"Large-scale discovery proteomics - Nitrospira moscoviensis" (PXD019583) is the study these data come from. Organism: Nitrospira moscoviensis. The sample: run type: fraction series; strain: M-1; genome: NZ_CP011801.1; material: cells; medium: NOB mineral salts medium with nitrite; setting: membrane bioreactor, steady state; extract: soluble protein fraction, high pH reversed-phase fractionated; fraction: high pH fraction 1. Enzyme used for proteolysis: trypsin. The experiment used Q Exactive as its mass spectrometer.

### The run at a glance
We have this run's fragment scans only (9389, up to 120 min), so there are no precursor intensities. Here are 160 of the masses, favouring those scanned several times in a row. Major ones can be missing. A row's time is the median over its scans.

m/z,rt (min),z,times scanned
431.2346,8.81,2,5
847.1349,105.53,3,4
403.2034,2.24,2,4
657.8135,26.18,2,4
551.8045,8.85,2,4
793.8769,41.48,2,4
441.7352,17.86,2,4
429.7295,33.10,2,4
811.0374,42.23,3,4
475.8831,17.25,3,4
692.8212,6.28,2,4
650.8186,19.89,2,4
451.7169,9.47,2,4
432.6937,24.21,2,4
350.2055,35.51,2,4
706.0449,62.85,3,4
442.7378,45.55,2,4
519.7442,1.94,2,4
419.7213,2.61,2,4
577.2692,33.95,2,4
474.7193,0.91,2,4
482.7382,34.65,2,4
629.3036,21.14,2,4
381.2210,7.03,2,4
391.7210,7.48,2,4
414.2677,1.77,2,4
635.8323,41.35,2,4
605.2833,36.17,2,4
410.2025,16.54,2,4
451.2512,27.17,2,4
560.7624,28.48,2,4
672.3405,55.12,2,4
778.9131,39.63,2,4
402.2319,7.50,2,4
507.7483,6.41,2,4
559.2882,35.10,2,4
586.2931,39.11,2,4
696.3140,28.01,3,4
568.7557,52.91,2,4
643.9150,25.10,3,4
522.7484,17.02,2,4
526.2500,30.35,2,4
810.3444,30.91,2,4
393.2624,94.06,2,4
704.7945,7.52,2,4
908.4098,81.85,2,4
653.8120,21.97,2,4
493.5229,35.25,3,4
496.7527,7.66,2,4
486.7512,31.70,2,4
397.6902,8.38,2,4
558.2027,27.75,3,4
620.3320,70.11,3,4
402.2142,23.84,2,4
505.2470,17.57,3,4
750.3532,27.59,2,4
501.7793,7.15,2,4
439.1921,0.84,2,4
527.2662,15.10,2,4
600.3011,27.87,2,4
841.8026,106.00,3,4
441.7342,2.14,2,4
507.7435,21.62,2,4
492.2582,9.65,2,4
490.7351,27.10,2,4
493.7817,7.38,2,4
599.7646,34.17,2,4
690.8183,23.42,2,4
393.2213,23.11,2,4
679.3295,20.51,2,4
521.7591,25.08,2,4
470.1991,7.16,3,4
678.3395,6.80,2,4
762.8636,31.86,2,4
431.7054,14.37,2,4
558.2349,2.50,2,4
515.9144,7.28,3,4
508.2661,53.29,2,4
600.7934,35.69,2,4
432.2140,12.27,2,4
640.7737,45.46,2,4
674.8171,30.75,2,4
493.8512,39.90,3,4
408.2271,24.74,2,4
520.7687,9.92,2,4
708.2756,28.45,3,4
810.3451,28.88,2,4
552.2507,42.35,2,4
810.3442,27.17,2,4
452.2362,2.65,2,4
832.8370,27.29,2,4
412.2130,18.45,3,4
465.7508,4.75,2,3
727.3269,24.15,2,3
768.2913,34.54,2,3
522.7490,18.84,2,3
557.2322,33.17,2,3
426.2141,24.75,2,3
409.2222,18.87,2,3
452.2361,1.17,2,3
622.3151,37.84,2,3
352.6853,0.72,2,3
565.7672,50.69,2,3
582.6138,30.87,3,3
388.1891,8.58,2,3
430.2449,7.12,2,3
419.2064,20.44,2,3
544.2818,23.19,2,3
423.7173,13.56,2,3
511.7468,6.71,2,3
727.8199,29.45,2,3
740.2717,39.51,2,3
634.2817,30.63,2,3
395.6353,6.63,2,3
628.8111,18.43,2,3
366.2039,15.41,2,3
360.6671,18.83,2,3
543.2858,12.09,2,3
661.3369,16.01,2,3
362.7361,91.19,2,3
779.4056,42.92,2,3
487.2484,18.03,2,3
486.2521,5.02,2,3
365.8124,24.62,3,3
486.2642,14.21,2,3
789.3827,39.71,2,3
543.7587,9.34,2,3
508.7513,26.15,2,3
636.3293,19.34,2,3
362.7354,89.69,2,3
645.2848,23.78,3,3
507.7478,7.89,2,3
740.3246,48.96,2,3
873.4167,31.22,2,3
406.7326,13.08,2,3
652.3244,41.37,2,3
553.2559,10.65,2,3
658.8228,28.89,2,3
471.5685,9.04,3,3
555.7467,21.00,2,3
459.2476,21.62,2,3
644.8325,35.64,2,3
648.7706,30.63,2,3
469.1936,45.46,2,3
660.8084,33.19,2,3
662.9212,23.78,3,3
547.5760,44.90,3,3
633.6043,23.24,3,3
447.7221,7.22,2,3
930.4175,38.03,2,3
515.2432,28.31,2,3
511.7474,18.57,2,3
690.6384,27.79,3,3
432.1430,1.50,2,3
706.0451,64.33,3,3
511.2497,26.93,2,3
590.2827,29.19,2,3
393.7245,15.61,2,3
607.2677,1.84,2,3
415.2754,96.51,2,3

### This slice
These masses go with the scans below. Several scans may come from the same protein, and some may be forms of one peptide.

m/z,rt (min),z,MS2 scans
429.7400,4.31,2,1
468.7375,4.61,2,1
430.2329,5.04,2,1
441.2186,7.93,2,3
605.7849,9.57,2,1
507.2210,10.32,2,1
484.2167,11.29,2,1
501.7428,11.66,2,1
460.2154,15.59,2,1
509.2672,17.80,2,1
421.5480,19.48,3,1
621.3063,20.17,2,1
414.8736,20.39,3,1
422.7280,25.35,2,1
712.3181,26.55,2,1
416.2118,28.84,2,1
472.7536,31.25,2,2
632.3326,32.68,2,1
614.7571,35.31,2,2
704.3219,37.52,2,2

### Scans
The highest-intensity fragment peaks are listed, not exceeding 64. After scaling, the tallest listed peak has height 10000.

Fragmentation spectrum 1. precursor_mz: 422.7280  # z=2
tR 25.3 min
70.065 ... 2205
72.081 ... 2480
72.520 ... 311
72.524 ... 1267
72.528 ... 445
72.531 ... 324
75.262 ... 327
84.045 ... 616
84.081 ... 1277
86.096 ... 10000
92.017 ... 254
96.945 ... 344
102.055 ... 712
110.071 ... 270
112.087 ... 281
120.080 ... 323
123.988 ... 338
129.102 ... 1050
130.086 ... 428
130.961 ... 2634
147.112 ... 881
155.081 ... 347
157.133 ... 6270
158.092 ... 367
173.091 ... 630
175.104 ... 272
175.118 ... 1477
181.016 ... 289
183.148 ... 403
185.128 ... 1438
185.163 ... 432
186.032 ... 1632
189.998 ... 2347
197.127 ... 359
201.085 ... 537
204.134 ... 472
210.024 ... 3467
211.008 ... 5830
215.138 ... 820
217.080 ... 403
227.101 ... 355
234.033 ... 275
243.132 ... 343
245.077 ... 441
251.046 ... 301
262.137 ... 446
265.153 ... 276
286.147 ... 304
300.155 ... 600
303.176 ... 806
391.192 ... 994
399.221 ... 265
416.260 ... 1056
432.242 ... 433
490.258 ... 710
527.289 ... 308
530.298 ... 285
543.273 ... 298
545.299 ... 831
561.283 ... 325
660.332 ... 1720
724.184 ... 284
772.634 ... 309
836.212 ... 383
Interpretation: ALDELGAR - 99%
Protein: Lipoprotein (NITMOv2_4595, A0A0K2GK38)
Assigned peaks: L/I immonium (86.096), a2+ (157.133), y6+ (660.332), y1+ (175.118), b2+ (185.128), y4+ (416.260), y5+ (545.299), y3+ (303.176), E immonium (102.055), E-H2O immonium (84.045), b3+ (300.155), y1-NH3+ (158.092), y5-H2O+ (527.289), y3-NH3+ (286.147), R-NH3 immonium (112.087)

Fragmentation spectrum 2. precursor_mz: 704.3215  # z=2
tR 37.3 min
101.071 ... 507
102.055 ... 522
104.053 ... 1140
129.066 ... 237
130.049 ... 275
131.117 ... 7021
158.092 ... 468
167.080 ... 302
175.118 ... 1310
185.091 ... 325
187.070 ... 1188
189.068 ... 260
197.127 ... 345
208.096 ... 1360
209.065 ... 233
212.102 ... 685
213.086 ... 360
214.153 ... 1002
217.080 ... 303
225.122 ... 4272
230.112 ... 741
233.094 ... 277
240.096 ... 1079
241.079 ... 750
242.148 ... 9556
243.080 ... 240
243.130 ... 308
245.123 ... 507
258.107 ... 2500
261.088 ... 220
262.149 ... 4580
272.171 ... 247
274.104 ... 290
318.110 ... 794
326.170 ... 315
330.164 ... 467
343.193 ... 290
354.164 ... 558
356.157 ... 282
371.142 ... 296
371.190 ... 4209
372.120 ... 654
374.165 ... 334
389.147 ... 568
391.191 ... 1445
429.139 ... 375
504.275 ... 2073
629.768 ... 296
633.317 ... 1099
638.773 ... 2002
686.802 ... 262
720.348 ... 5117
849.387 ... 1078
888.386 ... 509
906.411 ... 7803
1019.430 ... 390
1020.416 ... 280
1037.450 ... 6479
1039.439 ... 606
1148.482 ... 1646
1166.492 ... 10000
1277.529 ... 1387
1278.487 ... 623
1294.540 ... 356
Interpretation: IQEMGESEIESR - 99%
Protein: Transcriptional repressor NrdR (nrdR, A0A0K2G6T1)
Assigned peaks: y10+ (1166.492), b2+ (242.148), y8+ (906.411), y9+ (1037.450), y6+ (720.348), y2+ (262.149), b2-NH3+ (225.122), b3+ (371.190), internal-QE (258.107), y4+ (504.275), y11-H2O++ (638.773), y10-H2O+ (1148.482), y3+ (391.191), y11-NH3+ (1277.529), y1+ (175.118), internal-GE (187.070), M immonium (104.053), y5+ (633.317), internal-QE-H2O (240.096), y7+ (849.387), a2+ (214.153), internal-EMG (318.110), internal-QE-CO (230.112), internal-QEM (389.147), b3-NH3+ (354.164), E immonium (102.055), Q immonium (101.071), y2-NH3+ (245.123), y1-NH3+ (158.092), internal-SEI (330.164), y11+ (1294.540), y3-NH3+ (374.165), internal-EI (243.130), internal-ES (217.080), a3+ (343.193), internal-GES (274.104), y9-NH3+ (1020.416), internal-EM-CO (233.094), internal-MG (189.068), internal-EM-H2O (243.080), internal-EM (261.088)

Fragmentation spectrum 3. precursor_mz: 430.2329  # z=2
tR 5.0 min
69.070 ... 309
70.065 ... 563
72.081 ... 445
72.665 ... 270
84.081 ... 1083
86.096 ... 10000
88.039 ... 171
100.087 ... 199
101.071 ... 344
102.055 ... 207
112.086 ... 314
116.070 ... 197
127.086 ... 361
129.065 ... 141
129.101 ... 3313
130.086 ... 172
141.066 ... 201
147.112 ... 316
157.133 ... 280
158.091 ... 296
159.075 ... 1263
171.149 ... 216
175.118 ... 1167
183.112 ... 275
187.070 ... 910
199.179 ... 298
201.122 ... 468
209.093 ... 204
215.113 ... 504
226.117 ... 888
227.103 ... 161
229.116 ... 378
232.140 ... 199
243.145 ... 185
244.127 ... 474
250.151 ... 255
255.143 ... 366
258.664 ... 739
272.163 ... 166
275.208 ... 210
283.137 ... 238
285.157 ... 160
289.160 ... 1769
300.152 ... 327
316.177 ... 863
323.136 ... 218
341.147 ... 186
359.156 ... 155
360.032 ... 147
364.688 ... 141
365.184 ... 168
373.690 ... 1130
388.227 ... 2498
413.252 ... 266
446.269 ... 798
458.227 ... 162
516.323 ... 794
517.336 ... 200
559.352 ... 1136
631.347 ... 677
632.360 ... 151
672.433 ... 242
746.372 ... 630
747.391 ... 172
Interpretation: IDDKVGGR - 99%
Protein: ATP synthase subunit alpha (atpA, A0A0K2G725)
Assigned peaks: L/I immonium (86.096), y4+ (388.227), y3+ (289.160), y1+ (175.118), y7++ (373.690), K-NH3 immonium (84.081), y6++ (316.177), y5+ (516.323), y5++ (258.664), y6+ (631.347), y7+ (746.372), y2-NH3+ (215.113), internal-DK (244.127), a2+ (201.122), V immonium (72.081), b2+ (229.116), R-NH3 immonium (112.086), y1-NH3+ (158.091), y5-NH3++ (250.151), y2+ (232.140), D immonium (88.039), internal-DDK (359.156), y7-H2O++ (364.688)
Probably mixed in: DAILGNKK/2 at m/z 429.75, with y1+ (147.112), b2+ (187.070), b3+ (300.152), y4+ (446.269), y5+ (559.352), y6+ (672.433)

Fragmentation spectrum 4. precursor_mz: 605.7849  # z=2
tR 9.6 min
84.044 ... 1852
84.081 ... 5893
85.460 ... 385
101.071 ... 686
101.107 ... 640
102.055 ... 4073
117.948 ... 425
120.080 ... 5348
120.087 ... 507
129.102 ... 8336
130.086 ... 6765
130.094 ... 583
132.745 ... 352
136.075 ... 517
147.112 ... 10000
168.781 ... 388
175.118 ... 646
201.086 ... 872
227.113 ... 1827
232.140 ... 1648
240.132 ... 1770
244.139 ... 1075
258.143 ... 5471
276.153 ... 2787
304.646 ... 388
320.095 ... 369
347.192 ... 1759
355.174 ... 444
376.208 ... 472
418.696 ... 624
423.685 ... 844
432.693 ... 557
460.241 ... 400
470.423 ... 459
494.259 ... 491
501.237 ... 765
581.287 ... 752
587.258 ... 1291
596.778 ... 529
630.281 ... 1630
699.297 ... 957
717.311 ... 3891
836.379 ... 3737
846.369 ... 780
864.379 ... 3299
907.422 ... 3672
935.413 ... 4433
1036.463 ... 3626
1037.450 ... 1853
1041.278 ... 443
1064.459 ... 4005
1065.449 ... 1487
Interpretation: SRQEESFAEK - 99%
Protein: 6-phosphogluconate dehydrogenase (Decarboxylating) (gnd, A0A0K2GAZ1)
Assigned peaks: y1+ (147.112), y1-H2O+ (129.102), y1-NH3+ (130.086), K-NH3 immonium (84.081), y2-H2O+ (258.143), F immonium (120.080), b8+ (935.413), E immonium (102.055), b9+ (1064.459), b6+ (717.311), a7+ (836.379), a8+ (907.422), a9+ (1036.463), b7+ (864.379), y2+ (276.153), E-H2O immonium (84.044), b2-NH3+ (227.113), y3+ (347.192), b5+ (630.281), b2+ (244.139), b6-H2O+ (699.297), internal-AE (201.086), b7-H2O++ (423.685), b7-H2O+ (846.369), b4+ (501.237), y5+ (581.287), Q immonium (101.071), K immonium (101.107), b7++ (432.693), precursor-H2O++ (596.778), y4+ (494.259), b3-NH3+ (355.174)

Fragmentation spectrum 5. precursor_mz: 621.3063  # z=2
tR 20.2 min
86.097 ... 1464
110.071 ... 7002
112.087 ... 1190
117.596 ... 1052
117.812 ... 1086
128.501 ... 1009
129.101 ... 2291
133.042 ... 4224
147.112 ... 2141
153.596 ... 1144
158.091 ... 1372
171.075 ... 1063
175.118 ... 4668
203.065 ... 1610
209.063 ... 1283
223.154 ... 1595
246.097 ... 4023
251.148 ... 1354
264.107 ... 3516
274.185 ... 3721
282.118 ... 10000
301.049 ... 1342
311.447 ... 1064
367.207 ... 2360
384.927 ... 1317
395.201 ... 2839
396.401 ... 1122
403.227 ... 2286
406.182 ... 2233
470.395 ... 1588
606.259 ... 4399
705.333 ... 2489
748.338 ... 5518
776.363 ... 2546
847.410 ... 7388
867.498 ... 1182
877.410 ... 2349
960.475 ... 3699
Interpretation: GSHLVTEDEVR - 99%
Protein: Chaperone protein DnaK (dnaK, A0A0K2GIK4)
Assigned peaks: b3+ (282.118), y7+ (847.410), H immonium (110.071), y6+ (748.338), y1+ (175.118), y2+ (274.185), b3-H2O+ (264.107), b4+ (395.201), a4+ (367.207), y3+ (403.227), internal-HL-CO (223.154), L/I immonium (86.097), y1-NH3+ (158.091), internal-HL (251.148), R-NH3 immonium (112.087)

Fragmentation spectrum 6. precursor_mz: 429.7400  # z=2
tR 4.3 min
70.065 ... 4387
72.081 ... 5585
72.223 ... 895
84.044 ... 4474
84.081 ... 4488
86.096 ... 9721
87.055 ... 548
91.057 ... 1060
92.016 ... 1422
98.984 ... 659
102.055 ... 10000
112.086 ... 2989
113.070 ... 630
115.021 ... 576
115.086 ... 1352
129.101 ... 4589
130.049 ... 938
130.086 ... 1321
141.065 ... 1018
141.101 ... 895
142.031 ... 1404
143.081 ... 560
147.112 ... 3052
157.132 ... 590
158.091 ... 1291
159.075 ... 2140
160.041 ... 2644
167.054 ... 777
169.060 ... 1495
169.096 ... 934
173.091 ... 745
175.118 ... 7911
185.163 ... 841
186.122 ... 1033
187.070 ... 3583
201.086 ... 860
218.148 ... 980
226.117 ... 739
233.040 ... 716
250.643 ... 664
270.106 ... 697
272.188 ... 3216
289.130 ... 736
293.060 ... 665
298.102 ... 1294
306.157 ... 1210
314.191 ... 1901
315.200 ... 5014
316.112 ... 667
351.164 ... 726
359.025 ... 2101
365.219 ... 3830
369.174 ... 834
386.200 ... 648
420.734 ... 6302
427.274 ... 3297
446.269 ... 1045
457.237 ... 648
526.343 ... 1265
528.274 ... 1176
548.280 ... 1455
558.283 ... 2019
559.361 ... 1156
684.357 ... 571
Interpretation: EGEVIRR - 98%
Protein: Transcriptional repressor NrdR (nrdR, A0A0K2G6T1)
Assigned peaks: a1+ (102.055), L/I immonium (86.096), y1+ (175.118), precursor-H2O++ (420.734), V immonium (72.081), E-H2O immonium (84.044), y6++ (365.219), b2+ (187.070), y3-NH3+ (427.274), y4++ (272.188), R-NH3 immonium (112.086), a2+ (159.075), y2-NH3+ (314.191), b2-H2O+ (169.060), b3-H2O+ (298.102), y1-NH3+ (158.091), y4-NH3+ (526.343), b3+ (316.112), b6+ (684.357)

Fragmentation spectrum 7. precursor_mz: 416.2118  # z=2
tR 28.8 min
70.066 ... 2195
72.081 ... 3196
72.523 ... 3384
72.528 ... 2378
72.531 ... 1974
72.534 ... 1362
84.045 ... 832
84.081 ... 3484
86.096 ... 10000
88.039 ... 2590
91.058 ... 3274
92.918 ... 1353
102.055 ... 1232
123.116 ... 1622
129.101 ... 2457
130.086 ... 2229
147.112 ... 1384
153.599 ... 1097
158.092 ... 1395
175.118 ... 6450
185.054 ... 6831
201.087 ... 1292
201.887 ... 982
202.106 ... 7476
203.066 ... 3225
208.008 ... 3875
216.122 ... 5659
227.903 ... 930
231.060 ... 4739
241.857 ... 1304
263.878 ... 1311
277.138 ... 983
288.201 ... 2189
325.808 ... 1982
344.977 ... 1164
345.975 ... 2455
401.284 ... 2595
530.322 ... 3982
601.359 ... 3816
Interpretation: DDAELLR - 99%
Protein: ATP-binding protein (NITMOv2_0506, A0A0K2G8N2)
Assigned peaks: L/I immonium (86.096), y1+ (175.118), b2+ (231.060), y4+ (530.322), y5+ (601.359), a2+ (203.066), y3+ (401.284), a1+ (88.039), y2+ (288.201), y1-NH3+ (158.092), E immonium (102.055), E-H2O immonium (84.045)

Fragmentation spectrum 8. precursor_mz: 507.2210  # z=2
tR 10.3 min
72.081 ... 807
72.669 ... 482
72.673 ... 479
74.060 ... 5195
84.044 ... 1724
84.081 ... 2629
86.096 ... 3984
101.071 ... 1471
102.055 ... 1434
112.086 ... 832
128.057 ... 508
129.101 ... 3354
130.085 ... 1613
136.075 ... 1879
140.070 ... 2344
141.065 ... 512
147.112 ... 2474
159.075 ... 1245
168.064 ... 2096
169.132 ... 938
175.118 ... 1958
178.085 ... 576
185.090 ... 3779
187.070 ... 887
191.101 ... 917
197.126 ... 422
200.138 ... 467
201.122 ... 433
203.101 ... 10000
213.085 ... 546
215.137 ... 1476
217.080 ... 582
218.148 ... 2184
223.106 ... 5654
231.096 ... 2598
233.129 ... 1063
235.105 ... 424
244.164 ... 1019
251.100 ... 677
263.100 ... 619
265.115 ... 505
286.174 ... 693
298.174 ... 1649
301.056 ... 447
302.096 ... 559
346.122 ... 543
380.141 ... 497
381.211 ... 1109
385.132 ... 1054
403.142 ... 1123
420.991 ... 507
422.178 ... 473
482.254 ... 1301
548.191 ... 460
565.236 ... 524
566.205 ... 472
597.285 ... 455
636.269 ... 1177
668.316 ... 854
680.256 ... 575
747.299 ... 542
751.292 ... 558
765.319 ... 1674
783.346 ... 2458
Interpretation: TEDADTYAK - 99%
Protein: MazG nucleotide pyrophosphohydrolase (NITMOv2_3338, A0A0K2GFK4)
Assigned peaks: a2+ (203.101), a1+ (74.060), y1-H2O+ (129.101), K-NH3 immonium (84.081), b2+ (231.096), y1+ (147.112), y7+ (783.346), y2+ (218.148), Y immonium (136.075), E-H2O immonium (84.044), y1-NH3+ (130.085), E immonium (102.055), y4+ (482.254), internal-DADT (403.142), y3+ (381.211), y6+ (668.316), internal-DAD (302.096), b2-H2O+ (213.085), b3+ (346.122), internal-DTY (380.141), y2-H2O+ (200.138), y5+ (597.285), y2-NH3+ (201.122)

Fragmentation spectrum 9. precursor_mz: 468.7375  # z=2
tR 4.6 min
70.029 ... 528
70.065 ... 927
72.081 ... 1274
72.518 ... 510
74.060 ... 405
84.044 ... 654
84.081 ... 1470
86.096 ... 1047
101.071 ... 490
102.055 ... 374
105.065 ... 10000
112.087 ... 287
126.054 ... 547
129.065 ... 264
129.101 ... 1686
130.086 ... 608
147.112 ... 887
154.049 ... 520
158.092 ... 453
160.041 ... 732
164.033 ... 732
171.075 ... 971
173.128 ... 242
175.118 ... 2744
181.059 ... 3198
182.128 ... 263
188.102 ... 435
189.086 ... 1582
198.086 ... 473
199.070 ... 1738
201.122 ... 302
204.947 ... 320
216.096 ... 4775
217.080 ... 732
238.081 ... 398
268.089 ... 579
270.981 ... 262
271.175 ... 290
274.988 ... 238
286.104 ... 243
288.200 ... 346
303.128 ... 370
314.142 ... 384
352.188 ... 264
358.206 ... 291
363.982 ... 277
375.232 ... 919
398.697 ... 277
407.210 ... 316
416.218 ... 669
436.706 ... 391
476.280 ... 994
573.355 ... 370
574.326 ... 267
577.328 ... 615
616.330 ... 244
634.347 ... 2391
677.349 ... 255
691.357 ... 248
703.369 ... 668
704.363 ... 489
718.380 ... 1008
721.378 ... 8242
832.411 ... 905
Interpretation: SQSGTTSLR - 99%
Protein: ATP-binding protein (NITMOv2_0506, A0A0K2G8N2)
Assigned peaks: y7+ (721.378), b2+ (216.096), y1+ (175.118), y6+ (634.347), b2-NH3+ (199.070), internal-TS (189.086), L/I immonium (86.096), y4+ (476.280), internal-TS-H2O (171.075), y3+ (375.232), y8-NH3+ (832.411), y8-H2O++ (416.218), y7-H2O+ (703.369), Q-NH3 immonium (84.044), y5+ (577.328), Q immonium (101.071), b2-H2O+ (198.086), y1-NH3+ (158.092), a2+ (188.102), T immonium (74.060), b3+ (303.128), y2+ (288.200), internal-SL (201.122), y3-NH3+ (358.206), y2-NH3+ (271.175), R-NH3 immonium (112.087), y7-H2O++ (352.188), b3-NH3+ (286.104), internal-SL-CO (173.128)

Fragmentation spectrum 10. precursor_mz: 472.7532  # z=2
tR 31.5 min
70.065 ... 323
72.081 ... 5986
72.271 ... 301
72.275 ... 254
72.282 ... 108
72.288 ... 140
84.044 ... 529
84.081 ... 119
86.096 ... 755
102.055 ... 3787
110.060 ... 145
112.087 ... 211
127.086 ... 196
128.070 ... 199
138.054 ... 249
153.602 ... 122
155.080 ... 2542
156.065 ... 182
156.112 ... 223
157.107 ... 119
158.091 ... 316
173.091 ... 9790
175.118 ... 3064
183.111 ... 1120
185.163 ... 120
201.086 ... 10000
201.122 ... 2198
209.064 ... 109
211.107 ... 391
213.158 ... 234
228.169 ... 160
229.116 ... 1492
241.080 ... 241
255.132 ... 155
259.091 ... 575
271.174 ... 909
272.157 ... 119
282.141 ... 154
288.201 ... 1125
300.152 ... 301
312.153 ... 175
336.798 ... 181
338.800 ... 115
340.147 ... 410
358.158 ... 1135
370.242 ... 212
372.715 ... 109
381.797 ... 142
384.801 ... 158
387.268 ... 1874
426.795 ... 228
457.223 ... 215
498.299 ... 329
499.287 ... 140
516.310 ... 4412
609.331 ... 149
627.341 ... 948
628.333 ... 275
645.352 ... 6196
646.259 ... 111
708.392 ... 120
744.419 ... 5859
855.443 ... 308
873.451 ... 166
Interpretation: AEVEEVLR - 99%
Protein: MazG nucleotide pyrophosphohydrolase (NITMOv2_3338, A0A0K2GFK4)
Assigned peaks: b2+ (201.086), a2+ (173.091), y5+ (645.352), V immonium (72.081), y6+ (744.419), y4+ (516.310), E immonium (102.055), y1+ (175.118), internal-EV-CO (201.122), y3+ (387.268), internal-EV (229.116), internal-EVE (358.158), y2+ (288.201), y5-H2O+ (627.341), y2-NH3+ (271.174), L/I immonium (86.096), internal-EE (259.091), E-H2O immonium (84.044), internal-EVE-H2O (340.147), internal-EV-H2O (211.107), y4-H2O+ (498.299), y1-NH3+ (158.091), y7-H2O+ (855.443), b3+ (300.152), internal-EE-H2O (241.080), internal-VL (213.158), internal-VEEV (457.223), y3-NH3+ (370.242), R-NH3 immonium (112.087), b3-H2O+ (282.141), y4-NH3+ (499.287), internal-VL-CO (185.163), a3+ (272.157), y1-H2O+ (157.107), y6++ (372.715)

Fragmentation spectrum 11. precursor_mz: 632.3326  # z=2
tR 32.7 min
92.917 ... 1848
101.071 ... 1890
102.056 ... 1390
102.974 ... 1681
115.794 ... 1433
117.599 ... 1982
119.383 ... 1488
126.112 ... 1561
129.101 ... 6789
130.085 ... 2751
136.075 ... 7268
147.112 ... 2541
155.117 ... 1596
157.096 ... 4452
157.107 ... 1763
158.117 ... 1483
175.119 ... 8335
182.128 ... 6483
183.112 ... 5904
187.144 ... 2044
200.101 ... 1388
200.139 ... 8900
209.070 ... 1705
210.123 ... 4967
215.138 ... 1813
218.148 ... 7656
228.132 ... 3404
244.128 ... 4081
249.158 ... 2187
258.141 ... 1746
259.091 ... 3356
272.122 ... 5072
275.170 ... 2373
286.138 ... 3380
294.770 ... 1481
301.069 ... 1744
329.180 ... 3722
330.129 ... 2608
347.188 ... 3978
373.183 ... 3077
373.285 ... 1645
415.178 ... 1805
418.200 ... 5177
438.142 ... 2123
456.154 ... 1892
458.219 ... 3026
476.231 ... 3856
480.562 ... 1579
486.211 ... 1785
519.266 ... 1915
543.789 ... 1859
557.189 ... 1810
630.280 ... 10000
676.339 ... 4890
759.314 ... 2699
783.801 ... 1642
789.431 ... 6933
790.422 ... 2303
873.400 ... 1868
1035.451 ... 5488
Interpretation: no peptide assigned

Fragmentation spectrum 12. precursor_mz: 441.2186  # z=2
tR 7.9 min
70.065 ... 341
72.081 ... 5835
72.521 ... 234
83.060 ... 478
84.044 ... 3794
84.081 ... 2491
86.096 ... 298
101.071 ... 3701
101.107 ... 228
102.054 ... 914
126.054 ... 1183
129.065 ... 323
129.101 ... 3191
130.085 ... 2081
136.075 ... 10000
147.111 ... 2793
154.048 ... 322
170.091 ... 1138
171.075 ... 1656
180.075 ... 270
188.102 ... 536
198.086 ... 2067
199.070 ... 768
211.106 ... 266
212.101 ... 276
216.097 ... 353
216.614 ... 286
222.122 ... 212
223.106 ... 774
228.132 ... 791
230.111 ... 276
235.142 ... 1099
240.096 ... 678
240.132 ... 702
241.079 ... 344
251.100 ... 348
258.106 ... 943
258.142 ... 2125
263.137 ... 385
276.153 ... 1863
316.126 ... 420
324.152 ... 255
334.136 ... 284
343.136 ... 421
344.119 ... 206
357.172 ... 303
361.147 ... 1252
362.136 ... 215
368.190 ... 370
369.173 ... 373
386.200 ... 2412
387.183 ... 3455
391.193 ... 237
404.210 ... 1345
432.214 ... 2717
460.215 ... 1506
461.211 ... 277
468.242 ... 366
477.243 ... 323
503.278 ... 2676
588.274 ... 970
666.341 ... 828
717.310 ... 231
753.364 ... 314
Interpretation: QSYVQEK - 99%
Protein: Uncharacterized protein (NITMOv2_3606, A0A0K2GGB8)
Assigned peaks: Y immonium (136.075), V immonium (72.081), E-H2O immonium (84.044), a1+ (101.071), y3-NH3+ (387.183), y1-H2O+ (129.101), y1+ (147.111), precursor-H2O++ (432.214), y4+ (503.278), K-NH3 immonium (84.081), y3-H2O+ (386.200), y2-H2O+ (258.142), y1-NH3+ (130.085), b2-H2O+ (198.086), y2+ (276.153), b4-H2O+ (460.215), y3+ (404.210), b3-H2O+ (361.147), internal-YV-CO (235.142), b5-H2O+ (588.274), internal-QE (258.106), E immonium (102.054), y5+ (666.341), internal-VQ (228.132), internal-SY-CO (223.106), b2-NH3+ (199.070), internal-QE-H2O (240.096), a2+ (188.102), internal-YV (263.137), b2+ (216.097), internal-SY (251.100), y6+ (753.364), internal-VQE (357.172), internal-QE-CO (230.111), internal-YVQ (391.193), b6-H2O+ (717.310), K immonium (101.107), b3-NH3+ (362.136)

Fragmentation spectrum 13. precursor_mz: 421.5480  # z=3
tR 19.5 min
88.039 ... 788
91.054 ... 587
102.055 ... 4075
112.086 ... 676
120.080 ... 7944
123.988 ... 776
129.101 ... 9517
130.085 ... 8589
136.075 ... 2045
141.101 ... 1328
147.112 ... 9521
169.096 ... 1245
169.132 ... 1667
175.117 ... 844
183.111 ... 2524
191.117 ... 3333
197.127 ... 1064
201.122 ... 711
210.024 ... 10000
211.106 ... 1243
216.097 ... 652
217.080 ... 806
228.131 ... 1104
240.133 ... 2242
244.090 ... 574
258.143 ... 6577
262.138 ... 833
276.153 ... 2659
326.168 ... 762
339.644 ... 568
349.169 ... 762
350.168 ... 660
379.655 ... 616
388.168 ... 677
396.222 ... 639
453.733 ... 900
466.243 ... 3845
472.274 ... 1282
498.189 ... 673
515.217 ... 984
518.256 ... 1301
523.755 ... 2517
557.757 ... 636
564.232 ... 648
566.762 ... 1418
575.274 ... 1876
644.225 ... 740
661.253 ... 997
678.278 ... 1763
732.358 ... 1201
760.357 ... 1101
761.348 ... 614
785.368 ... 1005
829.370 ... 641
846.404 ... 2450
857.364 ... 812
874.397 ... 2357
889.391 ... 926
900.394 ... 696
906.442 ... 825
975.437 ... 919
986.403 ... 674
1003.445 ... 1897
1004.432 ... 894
Interpretation: LNEDRYPVEK - 99%
Protein: MazG nucleotide pyrophosphohydrolase (NITMOv2_3338, A0A0K2GFK4)
Assigned peaks: y1+ (147.112), y1-H2O+ (129.101), y1-NH3+ (130.085), y2-H2O+ (258.143), E immonium (102.055), y2+ (276.153), Y immonium (136.075), y9++ (575.274), y9-NH3++ (566.762), y8++ (518.256), y4+ (472.274), b2-NH3+ (211.106), b2+ (228.131), internal-NEDR (515.217), y7++ (453.733), D immonium (88.039), internal-PVE (326.168), R-NH3 immonium (112.086), y6++ (396.222)

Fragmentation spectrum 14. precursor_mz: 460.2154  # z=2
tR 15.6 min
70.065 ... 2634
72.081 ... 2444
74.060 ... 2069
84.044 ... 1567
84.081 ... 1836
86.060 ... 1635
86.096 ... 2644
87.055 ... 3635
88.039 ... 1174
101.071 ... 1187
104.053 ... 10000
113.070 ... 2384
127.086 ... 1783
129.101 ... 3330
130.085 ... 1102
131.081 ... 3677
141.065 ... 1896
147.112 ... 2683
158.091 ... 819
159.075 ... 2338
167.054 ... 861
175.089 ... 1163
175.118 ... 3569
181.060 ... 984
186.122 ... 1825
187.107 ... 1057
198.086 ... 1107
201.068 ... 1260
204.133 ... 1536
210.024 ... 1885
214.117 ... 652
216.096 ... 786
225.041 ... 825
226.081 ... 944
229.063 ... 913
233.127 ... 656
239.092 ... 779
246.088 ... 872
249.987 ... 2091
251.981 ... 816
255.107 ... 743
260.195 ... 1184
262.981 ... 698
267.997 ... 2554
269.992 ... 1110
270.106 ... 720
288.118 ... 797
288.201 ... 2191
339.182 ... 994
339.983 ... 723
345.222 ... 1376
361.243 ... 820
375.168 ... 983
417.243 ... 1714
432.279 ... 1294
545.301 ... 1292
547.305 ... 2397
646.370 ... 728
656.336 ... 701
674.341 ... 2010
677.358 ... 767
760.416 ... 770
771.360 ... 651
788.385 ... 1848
Interpretation: MNEQELR - 99%
Protein: Pyruvate dehydrogenase E1 component (pdhA, A0A0K2GIK6)
Assigned peaks: M immonium (104.053), N immonium (87.055), y1+ (175.118), L/I immonium (86.096), y2+ (288.201), y5+ (674.341), y6+ (788.385), y3+ (417.243), E-H2O immonium (84.044), y4+ (545.301), Q immonium (101.071), b2-NH3+ (229.063), b2+ (246.088), y1-NH3+ (158.091), y5-H2O+ (656.336), y6-NH3+ (771.360)
Probably mixed in: GTNVDATLK/2 at m/z 459.75, with y1+ (147.112), b2+ (159.075), y2+ (260.195), y3+ (361.243), y4+ (432.279), y5+ (547.305), y6+ (646.370), y7+ (760.416)

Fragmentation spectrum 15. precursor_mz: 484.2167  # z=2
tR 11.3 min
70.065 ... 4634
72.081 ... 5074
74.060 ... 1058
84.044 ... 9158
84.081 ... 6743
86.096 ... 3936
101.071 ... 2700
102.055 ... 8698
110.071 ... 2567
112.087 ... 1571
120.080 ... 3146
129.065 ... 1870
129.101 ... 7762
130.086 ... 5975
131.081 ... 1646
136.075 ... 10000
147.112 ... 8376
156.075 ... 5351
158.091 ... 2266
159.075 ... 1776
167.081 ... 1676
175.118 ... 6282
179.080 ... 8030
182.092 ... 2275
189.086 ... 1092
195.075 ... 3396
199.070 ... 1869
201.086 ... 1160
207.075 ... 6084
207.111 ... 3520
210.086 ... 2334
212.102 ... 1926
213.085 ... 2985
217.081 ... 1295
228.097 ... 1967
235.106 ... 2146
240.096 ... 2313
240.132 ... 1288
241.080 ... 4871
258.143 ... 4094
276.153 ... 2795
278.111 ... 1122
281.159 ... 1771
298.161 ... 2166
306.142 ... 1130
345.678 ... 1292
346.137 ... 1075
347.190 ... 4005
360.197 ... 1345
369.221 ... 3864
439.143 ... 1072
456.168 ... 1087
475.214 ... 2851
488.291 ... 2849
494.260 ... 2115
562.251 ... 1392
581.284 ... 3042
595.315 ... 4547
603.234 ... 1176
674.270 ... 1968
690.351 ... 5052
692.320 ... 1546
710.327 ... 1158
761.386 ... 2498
Relative to scan 4, this peptide measures about 243.14 Da lighter. Recurring here: scan 4's y1+, y2+, y3+, y4+ and y5+.
Interpretation: QEESFAEK - 90%
Protein: 6-phosphogluconate dehydrogenase (Decarboxylating) (gnd, A0A0K2GAZ1)
Assigned peaks: E-H2O immonium (84.044), E immonium (102.055), y1+ (147.112), y1-H2O+ (129.101), K-NH3 immonium (84.081), y1-NH3+ (130.086), b2-NH3+ (241.080), y2-H2O+ (258.143), y3+ (347.190), F immonium (120.080), y5+ (581.284), precursor-H2O++ (475.214), y2+ (276.153), a1+ (101.071), b2-H2O+ (240.096), y4+ (494.260), b6-H2O+ (674.270), y6-H2O+ (692.320), b5-H2O+ (603.234), y6+ (710.327), internal-SFA (306.142), b4-H2O+ (456.168)

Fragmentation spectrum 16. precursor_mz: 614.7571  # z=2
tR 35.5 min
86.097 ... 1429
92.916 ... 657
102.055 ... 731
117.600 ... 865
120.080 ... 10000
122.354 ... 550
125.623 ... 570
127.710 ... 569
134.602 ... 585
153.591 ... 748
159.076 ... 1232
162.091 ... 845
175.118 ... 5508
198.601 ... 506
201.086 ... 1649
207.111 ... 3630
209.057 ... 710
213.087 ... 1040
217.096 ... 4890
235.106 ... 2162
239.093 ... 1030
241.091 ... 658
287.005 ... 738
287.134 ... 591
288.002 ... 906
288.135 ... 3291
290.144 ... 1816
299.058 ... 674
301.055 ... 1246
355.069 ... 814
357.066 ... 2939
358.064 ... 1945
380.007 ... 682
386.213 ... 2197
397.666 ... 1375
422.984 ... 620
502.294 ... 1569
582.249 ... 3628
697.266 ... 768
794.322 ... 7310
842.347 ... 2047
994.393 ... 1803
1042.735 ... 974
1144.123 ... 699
Interpretation: FSAEPDYEDR - 99%
Protein: Sulfatase-modifying factor enzyme-like domain-containing protein (NITMOv2_3784, A0A0K2GGU1)
Assigned peaks: F immonium (120.080), y6+ (794.322), y1+ (175.118), b2-H2O+ (217.096), a2+ (207.111), y4+ (582.249), b3-H2O+ (288.135), b2+ (235.106), y2+ (290.144), y8+ (994.393), internal-AE (201.086), y6++ (397.666), internal-SA (159.076), internal-PD (213.087), y5+ (697.266), E immonium (102.055)

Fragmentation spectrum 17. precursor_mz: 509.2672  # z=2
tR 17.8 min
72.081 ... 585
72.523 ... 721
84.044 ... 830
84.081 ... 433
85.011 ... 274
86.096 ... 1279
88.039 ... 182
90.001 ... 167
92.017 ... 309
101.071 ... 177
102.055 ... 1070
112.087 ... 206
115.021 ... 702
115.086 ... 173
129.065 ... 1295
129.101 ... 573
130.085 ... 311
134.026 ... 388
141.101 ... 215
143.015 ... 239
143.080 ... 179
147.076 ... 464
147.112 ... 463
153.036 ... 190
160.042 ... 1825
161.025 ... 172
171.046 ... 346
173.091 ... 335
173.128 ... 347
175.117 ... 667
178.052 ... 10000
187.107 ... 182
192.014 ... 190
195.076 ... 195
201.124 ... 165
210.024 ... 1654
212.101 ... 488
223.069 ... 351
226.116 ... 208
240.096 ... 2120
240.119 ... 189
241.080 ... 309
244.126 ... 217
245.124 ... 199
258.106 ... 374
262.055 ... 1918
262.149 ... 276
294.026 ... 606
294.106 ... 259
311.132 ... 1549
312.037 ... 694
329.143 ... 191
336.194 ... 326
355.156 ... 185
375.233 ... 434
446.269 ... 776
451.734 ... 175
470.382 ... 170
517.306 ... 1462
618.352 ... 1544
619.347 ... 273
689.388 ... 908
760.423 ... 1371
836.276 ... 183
Interpretation: EQAATAALSR - 99%
Protein: Putative Na+/H+ antiporter (NITMOv2_2038, A0A0K2GBY3)
Assigned peaks: b2-H2O+ (240.096), b3-H2O+ (311.132), y6+ (618.352), y5+ (517.306), y8+ (760.423), L/I immonium (86.096), a1+ (102.055), y7+ (689.388), E-H2O immonium (84.044), y4+ (446.269), y1+ (175.117), y3+ (375.233), b2+ (258.106), y7-H2O++ (336.194), b2-NH3+ (241.080), y2+ (262.149), internal-AAT (244.126), internal-AAT-H2O (226.116), R-NH3 immonium (112.087), y2-NH3+ (245.124), b3+ (329.143), Q immonium (101.071)

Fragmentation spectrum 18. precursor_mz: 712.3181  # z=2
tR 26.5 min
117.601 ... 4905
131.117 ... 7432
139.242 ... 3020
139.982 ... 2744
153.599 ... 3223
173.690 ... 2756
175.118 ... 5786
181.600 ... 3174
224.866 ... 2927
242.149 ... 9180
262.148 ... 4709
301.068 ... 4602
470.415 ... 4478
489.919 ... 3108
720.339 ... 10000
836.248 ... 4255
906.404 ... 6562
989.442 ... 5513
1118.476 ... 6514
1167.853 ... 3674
Compared with scan 2, this peptide measures about 15.99 Da heavier. Shared peaks include scan 2's b2+, y1+, y2+, y6+ and y8+.
Interpretation: IQEM[Oxidation]GESEIESR - 90%
Protein: Transcriptional repressor NrdR (nrdR, A0A0K2G6T1)
Assigned peaks: y6+ (720.339), b2+ (242.149), y8+ (906.404), y10-CH4SO+ (1118.476), y1+ (175.118), y9-CH4SO+ (989.442), y2+ (262.148)

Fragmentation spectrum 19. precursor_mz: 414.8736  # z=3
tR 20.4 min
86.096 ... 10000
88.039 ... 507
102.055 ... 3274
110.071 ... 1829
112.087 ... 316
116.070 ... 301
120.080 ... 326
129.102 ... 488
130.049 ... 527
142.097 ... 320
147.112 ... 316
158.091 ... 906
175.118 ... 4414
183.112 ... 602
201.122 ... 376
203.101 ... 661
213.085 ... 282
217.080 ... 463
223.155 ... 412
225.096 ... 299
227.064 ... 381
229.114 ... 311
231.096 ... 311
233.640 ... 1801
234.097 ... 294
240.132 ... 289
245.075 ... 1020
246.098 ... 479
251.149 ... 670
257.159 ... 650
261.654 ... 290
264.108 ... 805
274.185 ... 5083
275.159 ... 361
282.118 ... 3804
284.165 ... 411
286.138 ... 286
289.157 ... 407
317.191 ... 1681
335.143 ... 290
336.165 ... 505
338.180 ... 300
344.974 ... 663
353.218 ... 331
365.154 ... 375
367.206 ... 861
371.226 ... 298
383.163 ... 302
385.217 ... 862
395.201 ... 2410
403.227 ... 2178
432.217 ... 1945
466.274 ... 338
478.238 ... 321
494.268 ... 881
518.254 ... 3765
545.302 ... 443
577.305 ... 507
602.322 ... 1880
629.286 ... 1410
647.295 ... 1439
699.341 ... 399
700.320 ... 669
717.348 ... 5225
Interpretation: GSHLVTEDEVR picked at isotope +1 - 99%
Protein: Chaperone protein DnaK (dnaK, A0A0K2GIK4)
Assigned peaks: L/I immonium (86.096), y2+ (274.185), y1+ (175.118), b3+ (282.118), y4+ (518.254), E immonium (102.055), b4+ (395.201), y3+ (403.227), H immonium (110.071), y5+ (647.295), y5-H2O+ (629.286), internal-ED (245.075), y1-NH3+ (158.091), b5+ (494.268), y3-H2O+ (385.217), a4+ (367.206), b3-H2O+ (264.108), internal-HL (251.149), internal-TE-CO (203.101), y2-NH3+ (257.159), internal-VT-H2O (183.112), b6-H2O+ (577.305), D immonium (88.039), internal-ED-CO (217.080), internal-HL-CO (223.155), b6-H2O++ (289.157), internal-ED-H2O (227.064), internal-VT (201.122), a5+ (466.274), R-NH3 immonium (112.087), internal-TE (231.096), internal-SHL (338.180), internal-SH (225.096), internal-TE-H2O (213.085)

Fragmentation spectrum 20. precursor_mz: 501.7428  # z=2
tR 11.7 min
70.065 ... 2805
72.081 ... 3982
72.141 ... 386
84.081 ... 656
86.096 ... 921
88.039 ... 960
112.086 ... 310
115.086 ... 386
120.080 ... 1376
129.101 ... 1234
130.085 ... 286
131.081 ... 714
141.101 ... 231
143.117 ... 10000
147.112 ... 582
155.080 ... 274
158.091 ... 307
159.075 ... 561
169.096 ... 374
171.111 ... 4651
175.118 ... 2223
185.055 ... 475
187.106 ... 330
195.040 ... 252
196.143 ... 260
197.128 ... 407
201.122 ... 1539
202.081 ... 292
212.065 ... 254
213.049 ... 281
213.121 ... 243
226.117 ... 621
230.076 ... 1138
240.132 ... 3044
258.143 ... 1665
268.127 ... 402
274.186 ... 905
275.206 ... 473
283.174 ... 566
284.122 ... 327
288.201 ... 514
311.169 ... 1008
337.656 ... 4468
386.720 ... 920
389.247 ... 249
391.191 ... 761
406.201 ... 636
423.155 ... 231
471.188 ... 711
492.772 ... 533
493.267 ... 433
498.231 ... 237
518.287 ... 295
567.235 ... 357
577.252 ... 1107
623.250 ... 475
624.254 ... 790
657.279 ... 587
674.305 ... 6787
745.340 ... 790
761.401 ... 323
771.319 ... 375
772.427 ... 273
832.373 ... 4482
Interpretation: AVSAPGESER - 99%
Protein: ATP-binding protein (NITMOv2_0506, A0A0K2G8N2)
Assigned peaks: a2+ (143.117), y6+ (674.305), b2+ (171.111), y8+ (832.373), y6++ (337.656), V immonium (72.081), b3-H2O+ (240.132), P immonium (70.065), y1+ (175.118), b3+ (258.143), y5+ (577.252), b4-H2O+ (311.169), y7+ (745.340), y3+ (391.191), internal-SA-CO (131.081), internal-APG (226.117), y6-NH3+ (657.279), internal-SA (159.075), internal-AP (169.096), internal-VS (187.106), internal-PGE (284.122), R-NH3 immonium (112.086), y1-NH3+ (158.091), internal-PG (155.080), internal-AP-CO (141.101)

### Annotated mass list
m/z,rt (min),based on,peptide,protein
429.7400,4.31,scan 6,EGEVIRR,nrdR
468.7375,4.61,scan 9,SQSGTTSLR,ATP-binding protein (A0A0K2G8N2)
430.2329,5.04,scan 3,IDDKVGGR,atpA
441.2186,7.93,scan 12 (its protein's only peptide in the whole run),QSYVQEK,Uncharacterized protein (A0A0K2GGB8) (rests on one peptide)
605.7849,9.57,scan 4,SRQEESFAEK,gnd
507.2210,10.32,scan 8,TEDADTYAK,MazG nucleotide pyrophosphohydrolase (A0A0K2GFK4)
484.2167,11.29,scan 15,QEESFAEK,gnd
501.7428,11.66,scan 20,AVSAPGESER,ATP-binding protein (A0A0K2G8N2)
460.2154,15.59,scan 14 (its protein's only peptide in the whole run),MNEQELR,pdhA (rests on one peptide)
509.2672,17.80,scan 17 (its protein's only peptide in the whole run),EQAATAALSR,Putative Na+/H+ antiporter (A0A0K2GBY3) (rests on one peptide)
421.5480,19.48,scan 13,LNEDRYPVEK,MazG nucleotide pyrophosphohydrolase (A0A0K2GFK4)
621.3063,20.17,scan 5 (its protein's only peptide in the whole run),GSHLVTEDEVR,dnaK (rests on one peptide)
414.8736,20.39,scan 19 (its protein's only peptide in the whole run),GSHLVTEDEVR picked at isotope +1,dnaK (rests on one peptide)
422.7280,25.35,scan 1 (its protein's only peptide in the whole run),ALDELGAR,Lipoprotein (A0A0K2GK38) (rests on one peptide)
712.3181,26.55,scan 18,IQEM[Oxidation]GESEIESR,nrdR
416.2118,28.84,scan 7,DDAELLR,ATP-binding protein (A0A0K2G8N2)
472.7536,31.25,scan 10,AEVEEVLR,MazG nucleotide pyrophosphohydrolase (A0A0K2GFK4)
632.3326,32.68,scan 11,unknown,-
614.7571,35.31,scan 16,FSAEPDYEDR,Sulfatase-modifying factor enzyme-like domain-containing protein (A0A0K2GGU1)
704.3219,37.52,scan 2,IQEMGESEIESR,nrdR

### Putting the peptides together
- Scans 2, 6 and 18: 2 peptides of Transcriptional repressor NrdR (nrdR, A0A0K2G6T1). These scans cover residues 21-27 and 95-106 of its 154 residues.
- Scans 4 and 15: 2 peptides of 6-phosphogluconate dehydrogenase (Decarboxylating) (gnd, A0A0K2GAZ1). These scans cover residues 272-281 of its 297 residues.
- Scans 7, 9 and 20: 3 peptides of ATP-binding protein (NITMOv2_0506, A0A0K2G8N2). These scans cover residues 185-191, 335-343 and 647-656 of its 832 residues.
- Scans 8, 10 and 13: 3 peptides of MazG nucleotide pyrophosphohydrolase (NITMOv2_3338, A0A0K2GFK4). These scans cover residues 2-9, 49-57 and 97-106 of its 115 residues.